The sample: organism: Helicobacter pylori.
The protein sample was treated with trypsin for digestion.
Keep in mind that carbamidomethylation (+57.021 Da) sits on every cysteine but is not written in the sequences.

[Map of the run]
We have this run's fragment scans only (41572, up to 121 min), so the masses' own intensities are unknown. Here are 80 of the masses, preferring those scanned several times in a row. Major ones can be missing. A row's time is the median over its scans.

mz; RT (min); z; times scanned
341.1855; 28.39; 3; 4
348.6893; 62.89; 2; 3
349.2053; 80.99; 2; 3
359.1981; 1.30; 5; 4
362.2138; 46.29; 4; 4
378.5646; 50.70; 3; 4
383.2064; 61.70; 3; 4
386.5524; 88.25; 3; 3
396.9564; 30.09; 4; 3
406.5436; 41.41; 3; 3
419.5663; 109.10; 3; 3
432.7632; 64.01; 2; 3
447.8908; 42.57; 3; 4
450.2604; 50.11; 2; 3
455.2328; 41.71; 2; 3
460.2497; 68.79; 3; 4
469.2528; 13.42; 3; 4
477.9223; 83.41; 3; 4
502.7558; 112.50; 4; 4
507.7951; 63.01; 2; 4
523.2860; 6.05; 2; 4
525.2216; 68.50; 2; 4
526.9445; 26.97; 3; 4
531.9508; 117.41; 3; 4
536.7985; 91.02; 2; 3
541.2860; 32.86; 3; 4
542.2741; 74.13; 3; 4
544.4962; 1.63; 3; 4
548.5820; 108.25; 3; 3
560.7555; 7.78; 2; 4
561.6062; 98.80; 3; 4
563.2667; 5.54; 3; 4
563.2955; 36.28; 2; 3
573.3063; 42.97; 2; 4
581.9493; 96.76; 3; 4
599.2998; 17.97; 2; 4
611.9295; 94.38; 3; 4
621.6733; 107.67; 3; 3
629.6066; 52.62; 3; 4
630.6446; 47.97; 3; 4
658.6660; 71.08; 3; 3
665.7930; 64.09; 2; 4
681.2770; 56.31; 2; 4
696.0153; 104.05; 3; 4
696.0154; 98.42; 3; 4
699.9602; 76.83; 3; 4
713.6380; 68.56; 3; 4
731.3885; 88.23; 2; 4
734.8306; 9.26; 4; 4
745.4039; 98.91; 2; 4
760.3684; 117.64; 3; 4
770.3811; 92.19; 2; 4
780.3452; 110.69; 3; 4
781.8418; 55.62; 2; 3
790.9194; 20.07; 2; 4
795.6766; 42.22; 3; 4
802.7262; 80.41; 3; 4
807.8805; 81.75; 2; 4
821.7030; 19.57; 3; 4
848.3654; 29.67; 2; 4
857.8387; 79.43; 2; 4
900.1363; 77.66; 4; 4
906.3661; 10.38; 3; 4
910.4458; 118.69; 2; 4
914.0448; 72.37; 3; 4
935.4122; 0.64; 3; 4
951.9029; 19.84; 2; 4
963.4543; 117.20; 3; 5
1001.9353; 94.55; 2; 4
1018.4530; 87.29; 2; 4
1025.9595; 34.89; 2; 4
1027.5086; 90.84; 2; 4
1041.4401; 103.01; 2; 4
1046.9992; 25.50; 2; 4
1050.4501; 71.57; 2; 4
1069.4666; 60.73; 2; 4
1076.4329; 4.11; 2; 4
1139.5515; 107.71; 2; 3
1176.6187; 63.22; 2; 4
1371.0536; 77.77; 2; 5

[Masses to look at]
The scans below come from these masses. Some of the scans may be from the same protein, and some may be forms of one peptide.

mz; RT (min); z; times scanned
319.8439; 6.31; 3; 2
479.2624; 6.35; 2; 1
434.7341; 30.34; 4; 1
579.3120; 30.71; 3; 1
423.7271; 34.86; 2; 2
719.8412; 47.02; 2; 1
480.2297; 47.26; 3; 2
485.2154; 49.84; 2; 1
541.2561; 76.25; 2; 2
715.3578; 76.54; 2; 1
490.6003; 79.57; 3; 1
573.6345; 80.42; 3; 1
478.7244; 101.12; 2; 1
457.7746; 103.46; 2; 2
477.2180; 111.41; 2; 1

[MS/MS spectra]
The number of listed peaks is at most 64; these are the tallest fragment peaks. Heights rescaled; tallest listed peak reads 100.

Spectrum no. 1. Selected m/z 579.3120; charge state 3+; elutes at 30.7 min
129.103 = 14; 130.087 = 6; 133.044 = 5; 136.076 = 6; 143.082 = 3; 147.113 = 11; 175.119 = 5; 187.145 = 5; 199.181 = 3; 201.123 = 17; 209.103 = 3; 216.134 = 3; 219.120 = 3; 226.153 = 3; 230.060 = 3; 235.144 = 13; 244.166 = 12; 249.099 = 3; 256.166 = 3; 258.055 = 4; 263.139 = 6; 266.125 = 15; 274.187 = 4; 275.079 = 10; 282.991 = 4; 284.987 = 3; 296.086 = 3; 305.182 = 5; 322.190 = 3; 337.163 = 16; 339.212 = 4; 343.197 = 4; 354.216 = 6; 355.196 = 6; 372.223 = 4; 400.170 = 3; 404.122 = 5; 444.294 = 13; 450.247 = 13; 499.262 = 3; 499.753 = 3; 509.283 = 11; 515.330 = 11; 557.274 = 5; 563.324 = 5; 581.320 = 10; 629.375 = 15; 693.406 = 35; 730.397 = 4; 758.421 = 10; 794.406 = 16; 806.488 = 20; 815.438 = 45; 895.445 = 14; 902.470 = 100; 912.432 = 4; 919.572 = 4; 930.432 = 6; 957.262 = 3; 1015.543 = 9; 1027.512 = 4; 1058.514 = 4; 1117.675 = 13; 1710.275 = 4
Candidate sequences:
1) CNESKPTILLAHQPK	99%
Identified fragments: y1-18 at 129.103 | y1-17 at 130.087 | a1 at 133.044 | y1 at 147.113 | y2-18 at 226.153 | y2 at 244.166 | b2-17 at 258.055 | b2 at 275.079 | int LAH at 322.190 | int AHQ at 337.163 | y3-18 at 354.216 | y3-17 at 355.196 | y3 at 372.223 | b7-18^2+ at 400.170 | b3 at 404.122 | int LAHQ at 450.247 | y4 at 509.283 | y6 at 693.406 | y7 at 806.488 | b8-18 at 912.432 | y8 at 919.572 | b8 at 930.432 | y10 at 1117.675

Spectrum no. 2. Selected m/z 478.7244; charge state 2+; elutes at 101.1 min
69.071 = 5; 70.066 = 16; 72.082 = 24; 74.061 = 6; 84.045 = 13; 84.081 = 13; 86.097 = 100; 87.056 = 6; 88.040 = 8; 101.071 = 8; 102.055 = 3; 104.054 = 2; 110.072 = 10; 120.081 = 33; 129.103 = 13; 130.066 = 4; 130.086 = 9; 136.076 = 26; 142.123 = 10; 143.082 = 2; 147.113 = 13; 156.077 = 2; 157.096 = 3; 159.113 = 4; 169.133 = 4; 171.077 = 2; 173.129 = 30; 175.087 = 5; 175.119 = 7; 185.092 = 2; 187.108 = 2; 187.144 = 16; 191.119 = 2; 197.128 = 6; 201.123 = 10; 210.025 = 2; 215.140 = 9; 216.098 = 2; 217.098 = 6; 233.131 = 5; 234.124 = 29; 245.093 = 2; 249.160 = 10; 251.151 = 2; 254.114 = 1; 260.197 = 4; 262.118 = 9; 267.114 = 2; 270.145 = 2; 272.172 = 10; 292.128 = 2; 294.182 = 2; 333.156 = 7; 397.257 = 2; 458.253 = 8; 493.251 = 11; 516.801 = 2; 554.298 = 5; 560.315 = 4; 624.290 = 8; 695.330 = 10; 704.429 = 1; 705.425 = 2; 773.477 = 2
Candidate sequences:
1) NFAMGFNR	95%
Identified fragments: a1 at 87.056 | imm. M at 104.054 | imm. F at 120.081 | y1 at 175.119 | a2 at 234.124 | b2-17 at 245.093 | b2 at 262.118 | b3 at 333.156 | y4 at 493.251 | y5 at 624.290 | y6 at 695.330

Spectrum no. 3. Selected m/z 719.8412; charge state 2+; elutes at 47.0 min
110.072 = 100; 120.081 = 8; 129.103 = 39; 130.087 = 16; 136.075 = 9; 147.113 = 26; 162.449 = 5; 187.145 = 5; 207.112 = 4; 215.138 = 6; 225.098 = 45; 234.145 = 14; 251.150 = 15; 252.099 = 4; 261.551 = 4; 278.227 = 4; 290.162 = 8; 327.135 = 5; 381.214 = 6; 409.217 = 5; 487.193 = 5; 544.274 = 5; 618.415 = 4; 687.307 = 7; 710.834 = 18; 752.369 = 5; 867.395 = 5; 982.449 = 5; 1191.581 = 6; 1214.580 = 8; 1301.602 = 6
Candidate sequences:
1) HSLAYDHAYFSK	99%
Identified fragments: imm. H at 110.072 | imm. F at 120.081 | y1-18 at 129.103 | y1-17 at 130.087 | imm. Y at 136.075 | y1 at 147.113 | b2 at 225.098 | y2 at 234.145 | y3 at 381.214 | b4 at 409.217 | int AYDH at 487.193 | y4 at 544.274 | b6 at 687.307 | precursor-18^2+ at 710.834 | y6 at 752.369 | y7 at 867.395 | y10 at 1214.580 | y11 at 1301.602

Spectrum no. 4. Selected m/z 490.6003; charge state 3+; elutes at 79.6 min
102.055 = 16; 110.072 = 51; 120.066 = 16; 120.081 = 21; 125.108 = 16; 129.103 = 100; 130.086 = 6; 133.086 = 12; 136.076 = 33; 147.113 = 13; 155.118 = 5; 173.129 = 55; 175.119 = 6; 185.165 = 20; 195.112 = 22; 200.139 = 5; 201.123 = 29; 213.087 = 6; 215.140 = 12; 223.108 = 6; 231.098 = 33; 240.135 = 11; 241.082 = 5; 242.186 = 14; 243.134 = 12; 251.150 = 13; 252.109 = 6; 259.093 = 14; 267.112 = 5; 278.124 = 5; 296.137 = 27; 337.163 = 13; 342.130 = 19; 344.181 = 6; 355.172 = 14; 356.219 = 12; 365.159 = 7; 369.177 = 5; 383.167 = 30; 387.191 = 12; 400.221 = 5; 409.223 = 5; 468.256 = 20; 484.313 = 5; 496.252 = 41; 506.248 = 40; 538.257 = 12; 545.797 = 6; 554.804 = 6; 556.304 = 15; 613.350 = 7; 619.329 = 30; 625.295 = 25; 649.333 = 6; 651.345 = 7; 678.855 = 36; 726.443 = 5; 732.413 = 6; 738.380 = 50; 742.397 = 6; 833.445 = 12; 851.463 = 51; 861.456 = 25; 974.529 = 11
Candidate sequences:
1) LSGTHIEIIKEET	50%
2) LSGTHIELIKEET	50%
Identified fragments, taking the likeliest candidate: y1-18 at 102.055 | imm. H at 110.072 | y1 at 120.066 | a2 at 173.129 | b2 at 201.123 | int IE-28 at 215.140 | y2-18 at 231.098 | b3-18 at 240.135 | int EE-18 at 241.082 | int IK at 242.186 | int IE at 243.134 | int HI at 251.150 | int EE at 259.093 | int GTH-18 at 278.124 | int GTH at 296.137 | int IEI at 356.219 | int SGTH at 383.167 | int GTHI at 409.223 | a5 at 468.256 | int EIIK at 484.313 | b5 at 496.252 | y4 at 506.248 | y9^2+ at 556.304 | y5 at 619.329 | y12^2+ at 678.855 | y6 at 732.413 | b7 at 738.380 | b8-18 at 833.445 | b8 at 851.463 | y7 at 861.456

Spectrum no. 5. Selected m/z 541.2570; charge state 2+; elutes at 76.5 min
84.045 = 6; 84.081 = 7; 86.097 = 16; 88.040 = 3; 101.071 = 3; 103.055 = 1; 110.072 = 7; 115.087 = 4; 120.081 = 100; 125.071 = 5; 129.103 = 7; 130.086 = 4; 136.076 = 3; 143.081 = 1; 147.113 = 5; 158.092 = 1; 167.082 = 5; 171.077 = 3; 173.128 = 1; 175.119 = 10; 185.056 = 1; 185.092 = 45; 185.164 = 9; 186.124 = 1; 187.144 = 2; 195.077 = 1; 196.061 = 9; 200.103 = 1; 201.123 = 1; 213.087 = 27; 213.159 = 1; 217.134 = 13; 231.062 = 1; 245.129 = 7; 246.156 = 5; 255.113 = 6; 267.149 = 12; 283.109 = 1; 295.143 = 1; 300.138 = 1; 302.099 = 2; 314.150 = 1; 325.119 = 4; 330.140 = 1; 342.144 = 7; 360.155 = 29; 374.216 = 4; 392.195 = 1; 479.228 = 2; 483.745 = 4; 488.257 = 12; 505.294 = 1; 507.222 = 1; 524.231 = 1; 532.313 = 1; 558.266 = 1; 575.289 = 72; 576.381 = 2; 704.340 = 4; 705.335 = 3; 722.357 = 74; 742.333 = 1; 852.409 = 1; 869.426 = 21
Candidate sequences:
1) DPFFSNQAR	99%
Identified fragments: imm. Q-17 at 84.045 | a1 at 88.040 | imm. Q at 101.071 | imm. F at 120.081 | y1-17 at 158.092 | y1 at 175.119 | a2 at 185.092 | b2-18 at 195.077 | int QA at 200.103 | b2 at 213.087 | int PF-28 at 217.134 | int PF at 245.129 | y2 at 246.156 | int FF-28 at 267.149 | int FF at 295.143 | int SNQ at 330.140 | b3-18 at 342.144 | b3 at 360.155 | y3 at 374.216 | int PFF at 392.195 | a4 at 479.228 | y8^2+ at 483.745 | y4 at 488.257 | b4 at 507.222 | y5-17 at 558.266 | y5 at 575.289 | y6-18 at 704.340 | y6-17 at 705.335 | y6 at 722.357 | y7 at 869.426

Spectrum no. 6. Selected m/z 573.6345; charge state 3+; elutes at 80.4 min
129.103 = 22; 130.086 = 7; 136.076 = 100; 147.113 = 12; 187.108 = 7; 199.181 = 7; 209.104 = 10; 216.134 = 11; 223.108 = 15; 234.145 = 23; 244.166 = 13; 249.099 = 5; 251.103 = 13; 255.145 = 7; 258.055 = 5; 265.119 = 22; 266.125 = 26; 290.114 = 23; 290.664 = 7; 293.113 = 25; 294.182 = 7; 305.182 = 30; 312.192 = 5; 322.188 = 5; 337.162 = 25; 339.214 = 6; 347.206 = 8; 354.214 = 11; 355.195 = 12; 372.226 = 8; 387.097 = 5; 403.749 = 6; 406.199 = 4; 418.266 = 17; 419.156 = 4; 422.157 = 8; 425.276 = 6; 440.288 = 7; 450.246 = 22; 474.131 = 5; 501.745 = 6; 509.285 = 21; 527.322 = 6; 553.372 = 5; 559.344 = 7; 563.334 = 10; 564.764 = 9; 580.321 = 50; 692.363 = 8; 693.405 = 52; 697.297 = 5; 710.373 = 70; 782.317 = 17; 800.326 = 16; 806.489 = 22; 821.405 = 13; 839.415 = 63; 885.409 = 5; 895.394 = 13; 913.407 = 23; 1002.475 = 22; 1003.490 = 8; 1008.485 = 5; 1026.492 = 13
Relative to scan 1, the neutral mass is about 17.03 Da lighter. The peaks in common include that scan's y1, y2, y3, y4, y6 and y7. Shifted by that mass: scan 1's b2 to 258.055, b3 to 387.097, b8 to 913.407.
Candidate sequences:
1) CN(-nh3)ESKPTILLAHQPK	75%
Identified fragments: y1-18 at 129.103 | y1-17 at 130.086 | y1 at 147.113 | y2 at 244.166 | y4^2+ at 255.145 | b2 at 258.055 | y5^2+ at 290.664 | int PTI-18 at 294.182 | int PTI at 312.192 | int LAH at 322.188 | int AHQ at 337.162 | y6^2+ at 347.206 | y3-18 at 354.214 | y3-17 at 355.195 | y3 at 372.226 | b3 at 387.097 | y7^2+ at 403.749 | int PTIL at 425.276 | int KPTI at 440.288 | int LAHQ at 450.246 | b4 at 474.131 | y4 at 509.285 | y10^2+ at 559.344 | y5 at 580.321 | y6 at 693.405 | b7-18 at 782.317 | b7 at 800.326 | y7 at 806.489 | a8 at 885.409 | b8-18 at 895.394 | b8 at 913.407 | b9-18 at 1008.485 | b9 at 1026.492

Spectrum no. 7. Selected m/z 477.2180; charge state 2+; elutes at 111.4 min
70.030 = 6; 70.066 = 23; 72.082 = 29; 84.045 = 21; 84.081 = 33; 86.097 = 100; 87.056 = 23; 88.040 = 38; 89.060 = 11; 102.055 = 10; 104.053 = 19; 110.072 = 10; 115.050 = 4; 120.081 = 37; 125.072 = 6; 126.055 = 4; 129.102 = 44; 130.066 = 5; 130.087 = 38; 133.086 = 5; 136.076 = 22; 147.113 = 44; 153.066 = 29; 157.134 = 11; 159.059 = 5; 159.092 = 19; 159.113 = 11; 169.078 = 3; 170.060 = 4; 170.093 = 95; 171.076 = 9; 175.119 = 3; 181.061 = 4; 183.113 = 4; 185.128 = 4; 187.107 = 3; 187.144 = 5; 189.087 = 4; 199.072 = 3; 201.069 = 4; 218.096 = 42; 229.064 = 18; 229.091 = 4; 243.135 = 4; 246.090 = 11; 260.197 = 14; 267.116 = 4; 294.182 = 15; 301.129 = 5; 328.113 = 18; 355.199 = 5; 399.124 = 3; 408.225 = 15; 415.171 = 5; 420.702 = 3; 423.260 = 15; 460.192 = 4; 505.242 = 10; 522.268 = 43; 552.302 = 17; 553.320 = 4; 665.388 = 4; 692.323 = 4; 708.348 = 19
Candidate sequences:
1) NMWNNFK	99%
Identified fragments: imm. K-17 at 84.081 | a1 at 87.056 | imm. M at 104.053 | imm. F at 120.081 | y1-18 at 129.102 | y1-17 at 130.087 | y1 at 147.113 | imm. W at 159.092 | a2 at 218.096 | b2-17 at 229.064 | b2 at 246.090 | y2 at 294.182 | y3 at 408.225 | int WNN at 415.171 | y4-17 at 505.242 | y4 at 522.268 | y5 at 708.348

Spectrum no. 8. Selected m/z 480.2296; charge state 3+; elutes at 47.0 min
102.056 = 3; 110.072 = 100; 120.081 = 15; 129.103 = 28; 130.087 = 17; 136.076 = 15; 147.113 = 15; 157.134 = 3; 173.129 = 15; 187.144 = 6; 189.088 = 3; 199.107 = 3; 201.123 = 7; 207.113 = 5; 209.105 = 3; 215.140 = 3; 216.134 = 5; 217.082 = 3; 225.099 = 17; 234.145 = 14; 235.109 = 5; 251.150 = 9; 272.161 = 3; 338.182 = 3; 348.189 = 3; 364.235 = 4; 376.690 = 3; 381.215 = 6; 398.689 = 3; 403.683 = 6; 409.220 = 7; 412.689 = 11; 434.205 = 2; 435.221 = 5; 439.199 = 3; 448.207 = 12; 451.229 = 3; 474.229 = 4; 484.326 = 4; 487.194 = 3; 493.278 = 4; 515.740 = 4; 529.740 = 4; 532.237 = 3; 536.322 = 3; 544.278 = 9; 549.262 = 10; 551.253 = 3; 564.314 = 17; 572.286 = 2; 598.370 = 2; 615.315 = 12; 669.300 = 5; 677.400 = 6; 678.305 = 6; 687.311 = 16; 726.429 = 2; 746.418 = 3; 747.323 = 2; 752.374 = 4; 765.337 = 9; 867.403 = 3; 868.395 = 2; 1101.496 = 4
The same neutral mass as scan 3, in a different charge state and at about the same time. Shared peaks include scan 3's b4, b6, y1, y2, y3, y4, y6 and y7.
Candidate sequences:
1) HSLAYDHAYFSK	99%
Identified fragments: imm. H at 110.072 | imm. F at 120.081 | y1-18 at 129.103 | y1-17 at 130.087 | imm. Y at 136.076 | y1 at 147.113 | int SL-28 at 173.129 | int SL at 201.123 | int AY-28 at 207.113 | int HA at 209.105 | y2-18 at 216.134 | b2 at 225.099 | y2 at 234.145 | int AY at 235.109 | int SLA at 272.161 | b3 at 338.182 | y6^2+ at 376.690 | y3 at 381.215 | b7-18^2+ at 403.683 | b4 at 409.220 | b7^2+ at 412.689 | y7^2+ at 434.205 | int SLAY at 435.221 | b8-18^2+ at 439.199 | b8^2+ at 448.207 | precursor-18^3+ at 474.229 | int AYDH at 487.194 | y8^2+ at 515.740 | b9^2+ at 529.740 | y4 at 544.278 | y9^2+ at 551.253 | b5 at 572.286 | y5 at 615.315 | b6-18 at 669.300 | b6 at 687.311 | y6 at 752.374 | y7 at 867.403 | y9 at 1101.496

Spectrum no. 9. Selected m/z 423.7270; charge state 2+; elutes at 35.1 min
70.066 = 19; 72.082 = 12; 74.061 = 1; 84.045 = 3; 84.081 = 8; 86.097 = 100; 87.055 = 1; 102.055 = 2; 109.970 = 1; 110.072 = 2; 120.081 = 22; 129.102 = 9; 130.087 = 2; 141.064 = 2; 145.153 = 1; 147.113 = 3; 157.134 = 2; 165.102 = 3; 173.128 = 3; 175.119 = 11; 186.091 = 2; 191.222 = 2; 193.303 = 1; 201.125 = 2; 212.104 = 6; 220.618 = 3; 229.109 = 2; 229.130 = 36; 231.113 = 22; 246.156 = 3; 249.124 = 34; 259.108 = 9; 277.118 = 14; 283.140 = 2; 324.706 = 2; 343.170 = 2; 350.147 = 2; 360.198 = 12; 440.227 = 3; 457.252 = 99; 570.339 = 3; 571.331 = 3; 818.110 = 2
Candidate sequences:
1) EFLPNAR	99%
Identified fragments: imm. P at 70.066 | imm. E-18 at 84.045 | imm. L/I at 86.097 | imm. N at 87.055 | a1 at 102.055 | imm. F at 120.081 | y1 at 175.119 | int PN at 212.104 | y4-17^2+ at 220.618 | y4^2+ at 229.130 | y2 at 246.156 | a2 at 249.124 | b2-18 at 259.108 | b2 at 277.118 | int PNA at 283.140 | y3-17 at 343.170 | y3 at 360.198 | y4-17 at 440.227 | y4 at 457.252 | y5 at 570.339

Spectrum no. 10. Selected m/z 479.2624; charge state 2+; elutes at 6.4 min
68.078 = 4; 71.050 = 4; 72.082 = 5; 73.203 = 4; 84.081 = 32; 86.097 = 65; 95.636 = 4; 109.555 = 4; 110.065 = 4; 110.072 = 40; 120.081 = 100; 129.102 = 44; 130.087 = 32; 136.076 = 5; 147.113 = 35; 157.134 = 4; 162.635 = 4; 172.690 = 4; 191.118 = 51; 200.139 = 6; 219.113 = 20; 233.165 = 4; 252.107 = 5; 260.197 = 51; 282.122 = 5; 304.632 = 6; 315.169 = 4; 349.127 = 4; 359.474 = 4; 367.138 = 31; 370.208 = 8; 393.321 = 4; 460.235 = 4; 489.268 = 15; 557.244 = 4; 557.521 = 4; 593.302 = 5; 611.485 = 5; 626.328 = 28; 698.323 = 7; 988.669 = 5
Candidate sequences:
1) AFIHNDLK	98%
Identified fragments: imm. K-17 at 84.081 | imm. L/I at 86.097 | imm. H at 110.072 | imm. F at 120.081 | y1-18 at 129.102 | y1-17 at 130.087 | y1 at 147.113 | a2 at 191.118 | b2 at 219.113 | int HN at 252.107 | y2 at 260.197 | int HND at 367.138 | y6^2+ at 370.208 | y4 at 489.268 | y5 at 626.328 | b6 at 698.323

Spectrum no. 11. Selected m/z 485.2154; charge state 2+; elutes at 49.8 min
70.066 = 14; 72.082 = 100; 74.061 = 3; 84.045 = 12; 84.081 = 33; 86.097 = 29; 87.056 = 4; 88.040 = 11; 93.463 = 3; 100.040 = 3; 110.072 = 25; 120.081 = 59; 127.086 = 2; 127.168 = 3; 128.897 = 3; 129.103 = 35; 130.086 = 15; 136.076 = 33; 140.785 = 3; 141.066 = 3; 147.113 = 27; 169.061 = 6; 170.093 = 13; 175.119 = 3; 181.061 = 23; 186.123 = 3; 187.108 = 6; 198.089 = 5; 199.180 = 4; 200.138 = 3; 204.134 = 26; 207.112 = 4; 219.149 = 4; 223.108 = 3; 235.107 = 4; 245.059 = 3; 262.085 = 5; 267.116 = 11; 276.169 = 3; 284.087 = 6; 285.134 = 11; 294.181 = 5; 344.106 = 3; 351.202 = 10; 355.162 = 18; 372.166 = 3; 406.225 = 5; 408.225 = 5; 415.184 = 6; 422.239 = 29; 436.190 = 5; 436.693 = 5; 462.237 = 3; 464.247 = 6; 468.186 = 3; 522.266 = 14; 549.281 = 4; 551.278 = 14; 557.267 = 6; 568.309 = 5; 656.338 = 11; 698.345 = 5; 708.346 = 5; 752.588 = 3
Relative to scan 7, this peptide measures about 15.99 Da heavier. Recurring here: that scan's y1, y2, y3, y4 and y5. Shifted by that mass: scan 7's b2 to 262.085.
Candidate sequences:
1) NM(ox)WNNFK	99%
Identified fragments: imm. K-17 at 84.081 | a1 at 87.056 | imm. F at 120.081 | y1-18 at 129.103 | y1-17 at 130.086 | y1 at 147.113 | b2-64 at 198.089 | b2-17 at 245.059 | b2 at 262.085 | y2-18 at 276.169 | y2 at 294.181 | y3 at 408.225 | y4 at 522.266 | y5 at 708.346

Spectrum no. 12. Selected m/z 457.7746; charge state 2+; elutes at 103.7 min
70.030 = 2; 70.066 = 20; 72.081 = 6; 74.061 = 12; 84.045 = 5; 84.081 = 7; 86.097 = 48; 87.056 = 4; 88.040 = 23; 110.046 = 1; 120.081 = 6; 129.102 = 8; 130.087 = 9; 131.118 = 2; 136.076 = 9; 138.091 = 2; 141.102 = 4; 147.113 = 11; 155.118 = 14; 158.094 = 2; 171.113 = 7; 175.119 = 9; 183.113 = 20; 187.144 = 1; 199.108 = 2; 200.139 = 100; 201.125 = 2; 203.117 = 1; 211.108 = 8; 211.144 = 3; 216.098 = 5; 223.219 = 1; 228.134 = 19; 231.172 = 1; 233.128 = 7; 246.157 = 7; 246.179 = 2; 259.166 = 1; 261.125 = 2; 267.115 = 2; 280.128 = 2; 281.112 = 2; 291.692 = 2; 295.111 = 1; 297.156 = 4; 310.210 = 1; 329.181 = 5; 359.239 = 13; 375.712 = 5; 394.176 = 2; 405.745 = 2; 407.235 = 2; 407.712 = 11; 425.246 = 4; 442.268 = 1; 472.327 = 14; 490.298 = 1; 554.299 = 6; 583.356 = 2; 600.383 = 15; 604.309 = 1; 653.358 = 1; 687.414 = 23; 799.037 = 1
Candidate sequences:
1) NLSQILAR	99%
Identified fragments: imm. Q-17 at 84.045 | imm. L/I at 86.097 | a1 at 87.056 | y1-17 at 158.094 | y1 at 175.119 | int LS-18 at 183.113 | a2 at 200.139 | int LS at 201.125 | b2-17 at 211.108 | int SQ at 216.098 | b2 at 228.134 | y2 at 246.157 | b3-18 at 297.156 | int LSQ at 329.181 | y3 at 359.239 | int LSQI at 442.268 | y4 at 472.327 | y5-17 at 583.356 | y5 at 600.383 | y6 at 687.414

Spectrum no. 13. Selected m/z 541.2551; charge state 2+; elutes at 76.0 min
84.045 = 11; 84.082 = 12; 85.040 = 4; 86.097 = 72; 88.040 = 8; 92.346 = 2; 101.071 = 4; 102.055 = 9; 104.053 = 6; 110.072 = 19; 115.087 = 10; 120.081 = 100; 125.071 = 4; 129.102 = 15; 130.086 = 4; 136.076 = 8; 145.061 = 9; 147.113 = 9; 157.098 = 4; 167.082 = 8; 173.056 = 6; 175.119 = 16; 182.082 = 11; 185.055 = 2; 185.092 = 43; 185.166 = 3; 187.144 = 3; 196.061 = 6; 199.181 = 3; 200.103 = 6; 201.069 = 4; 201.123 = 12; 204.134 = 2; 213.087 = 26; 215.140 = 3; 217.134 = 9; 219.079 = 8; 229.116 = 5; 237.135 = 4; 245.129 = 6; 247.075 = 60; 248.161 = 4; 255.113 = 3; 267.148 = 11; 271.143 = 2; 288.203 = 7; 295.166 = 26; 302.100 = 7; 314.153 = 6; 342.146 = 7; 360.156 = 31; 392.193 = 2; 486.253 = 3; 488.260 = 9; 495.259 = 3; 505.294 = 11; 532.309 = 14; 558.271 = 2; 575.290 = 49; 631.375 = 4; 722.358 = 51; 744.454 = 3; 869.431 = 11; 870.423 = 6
Same precursor as scan 5. The peaks in common include that scan's b2, b3, y1, y4, y5, y6 and y7.
Candidate sequences:
1) DPFFSNQAR	98%
Identified fragments: imm. Q-17 at 84.045 | a1 at 88.040 | imm. Q at 101.071 | imm. F at 120.081 | y1 at 175.119 | a2 at 185.092 | int QA at 200.103 | b2 at 213.087 | int PF-28 at 217.134 | int PF at 245.129 | b3-18 at 342.146 | b3 at 360.156 | y4 at 488.260 | y5 at 575.290 | y6 at 722.358 | y7 at 869.431

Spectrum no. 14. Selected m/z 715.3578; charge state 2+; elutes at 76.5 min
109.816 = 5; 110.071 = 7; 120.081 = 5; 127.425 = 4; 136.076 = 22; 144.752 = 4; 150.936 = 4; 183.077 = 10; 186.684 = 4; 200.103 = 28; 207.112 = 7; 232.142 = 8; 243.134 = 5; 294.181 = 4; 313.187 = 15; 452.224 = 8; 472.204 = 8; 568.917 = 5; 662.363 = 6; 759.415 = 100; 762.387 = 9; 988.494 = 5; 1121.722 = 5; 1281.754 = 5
Candidate sequences:
1) AQLENDPPLGYGR	99%
Identified fragments: imm. Y at 136.076 | b2-17 at 183.077 | b2 at 200.103 | y2 at 232.142 | int LE at 243.134 | b3 at 313.187 | y4 at 452.224 | int LEND at 472.204 | y6 at 662.363 | y7 at 759.415 | y9 at 988.494

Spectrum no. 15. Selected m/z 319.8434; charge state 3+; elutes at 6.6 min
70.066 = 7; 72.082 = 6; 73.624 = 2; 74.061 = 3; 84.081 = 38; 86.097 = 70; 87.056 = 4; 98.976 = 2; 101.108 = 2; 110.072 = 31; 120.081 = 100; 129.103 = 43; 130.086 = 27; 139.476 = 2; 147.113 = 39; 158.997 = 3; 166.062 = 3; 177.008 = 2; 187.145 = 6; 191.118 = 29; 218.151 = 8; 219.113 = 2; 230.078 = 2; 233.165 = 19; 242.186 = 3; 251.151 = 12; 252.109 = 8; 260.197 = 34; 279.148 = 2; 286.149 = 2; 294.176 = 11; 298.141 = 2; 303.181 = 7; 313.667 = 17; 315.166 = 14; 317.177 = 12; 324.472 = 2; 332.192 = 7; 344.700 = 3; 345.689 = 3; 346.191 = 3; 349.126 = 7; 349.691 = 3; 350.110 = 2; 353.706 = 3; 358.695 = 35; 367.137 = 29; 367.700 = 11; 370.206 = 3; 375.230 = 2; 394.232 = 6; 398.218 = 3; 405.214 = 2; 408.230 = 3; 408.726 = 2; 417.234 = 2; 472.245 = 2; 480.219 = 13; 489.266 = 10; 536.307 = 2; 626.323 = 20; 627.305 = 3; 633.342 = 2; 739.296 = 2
Same neutral mass as scan 10, in a different charge state and at about the same time. The peaks in common include scan 10's b2, y1, y2, y4, y5 and y6^2+.
Candidate sequences:
1) AFIHNDLK	99%
Identified fragments: y1^2+ at 74.061 | imm. K-17 at 84.081 | imm. L/I at 86.097 | imm. N at 87.056 | imm. K at 101.108 | imm. H at 110.072 | imm. F at 120.081 | y1-18 at 129.103 | y1-17 at 130.086 | y1 at 147.113 | a2 at 191.118 | b2 at 219.113 | int ND at 230.078 | y2-18 at 242.186 | int IH at 251.151 | int HN at 252.109 | y2 at 260.197 | y5^2+ at 313.667 | b3 at 332.192 | int HND at 367.137 | y6^2+ at 370.206 | y3 at 375.230 | int FIH at 398.218 | y4-17 at 472.245 | int IHND at 480.219 | y4 at 489.266 | y5 at 626.323

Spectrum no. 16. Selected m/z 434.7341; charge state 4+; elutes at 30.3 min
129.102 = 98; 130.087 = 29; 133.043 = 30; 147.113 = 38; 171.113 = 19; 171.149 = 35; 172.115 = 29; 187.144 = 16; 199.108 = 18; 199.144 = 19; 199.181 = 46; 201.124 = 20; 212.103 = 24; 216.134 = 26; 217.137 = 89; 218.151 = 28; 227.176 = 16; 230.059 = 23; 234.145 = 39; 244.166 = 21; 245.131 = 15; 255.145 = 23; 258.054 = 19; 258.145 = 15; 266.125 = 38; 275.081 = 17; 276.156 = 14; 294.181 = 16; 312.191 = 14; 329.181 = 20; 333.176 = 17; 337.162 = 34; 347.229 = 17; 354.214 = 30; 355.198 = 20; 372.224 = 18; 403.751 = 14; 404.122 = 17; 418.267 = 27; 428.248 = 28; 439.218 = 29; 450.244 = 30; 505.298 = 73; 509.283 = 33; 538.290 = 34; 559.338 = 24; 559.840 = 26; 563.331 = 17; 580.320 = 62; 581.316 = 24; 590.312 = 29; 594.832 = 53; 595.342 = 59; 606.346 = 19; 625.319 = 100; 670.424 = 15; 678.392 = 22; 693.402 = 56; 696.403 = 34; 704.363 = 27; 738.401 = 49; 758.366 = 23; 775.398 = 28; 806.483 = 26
The same neutral mass as scan 1, at another charge and at about the same time. Recurring here: scan 1's b2, b3, y1, y2, y3, y4, y6 and y7.
Candidate sequences:
1) CNESKPTILLAHQPK	99%
Identified fragments: y1-18 at 129.102 | y1-17 at 130.087 | a1 at 133.043 | y1 at 147.113 | y2 at 244.166 | y4^2+ at 255.145 | b2-17 at 258.054 | b2 at 275.081 | int PTI-18 at 294.181 | int PTI at 312.191 | int AHQ at 337.162 | y3-18 at 354.214 | y3-17 at 355.198 | y3 at 372.224 | y7^2+ at 403.751 | b3 at 404.122 | int LAHQ at 450.244 | y4 at 509.283 | y10^2+ at 559.338 | y10^2+ isotope at 559.840 | y5 at 580.320 | y6 at 693.402 | y7 at 806.483
Likely interfering peptide: VVASAVANGSLDAK/3 at m/z 434.57, with b2 at 199.144 | y2 at 218.151 | y3 at 333.176 | b5 at 428.248 | y6 at 590.312 | y8 at 775.398

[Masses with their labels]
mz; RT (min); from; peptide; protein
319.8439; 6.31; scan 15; AFIHNDLK; LapA family protein (A0AAE7TRG3)
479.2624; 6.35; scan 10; AFIHNDLK; LapA family protein (A0AAE7TRG3)
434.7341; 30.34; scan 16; CNESKPTILLAHQPK; a variant or close relative of HP_1044
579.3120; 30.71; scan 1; CNESKPTILLAHQPK; a variant or close relative of HP_1044
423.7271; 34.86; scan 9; EFLPNAR; bioB
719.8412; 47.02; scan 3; HSLAYDHAYFSK; LapA family protein (A0AAE7TRG3)
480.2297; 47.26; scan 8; HSLAYDHAYFSK; LapA family protein (A0AAE7TRG3)
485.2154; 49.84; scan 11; NM(ox)WNNFK; cagb
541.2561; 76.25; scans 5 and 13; DPFFSNQAR; cagb
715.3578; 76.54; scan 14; AQLENDPPLGYGR; cagb
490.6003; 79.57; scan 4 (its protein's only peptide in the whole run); LSGTHIEIIKEET (I or L uncertain); RDD family protein (A0A1A9HBX0) (rests on one peptide)
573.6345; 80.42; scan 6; CN(-nh3)ESKPTILLAHQPK (uncertain); a variant or close relative of HP_1044, if the peptide is right
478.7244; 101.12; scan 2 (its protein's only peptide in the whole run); NFAMGFNR; 4-hydroxybenzoate polyprenyltransferase (A0AAC8N3B1) (rests on one peptide)
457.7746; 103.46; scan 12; NLSQILAR; LapA family protein (A0AAE7TRG3)
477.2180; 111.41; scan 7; NMWNNFK; cagb

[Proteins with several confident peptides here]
- Scans 3, 8, 10, 12 and 15: 3 peptides of LapA family protein (HG562_04785, A0AAE7TRG3). These scans cover residues 105-112, 152-163 and 167-174 of its 337 residues.
- Scans 5, 7, 11, 13 and 14: 3 peptides of Cag pathogenicity island protein Cagb (cagb, D3XNT2). These scans cover residues 356-364, 449-455 and 583-595 of its 772 residues.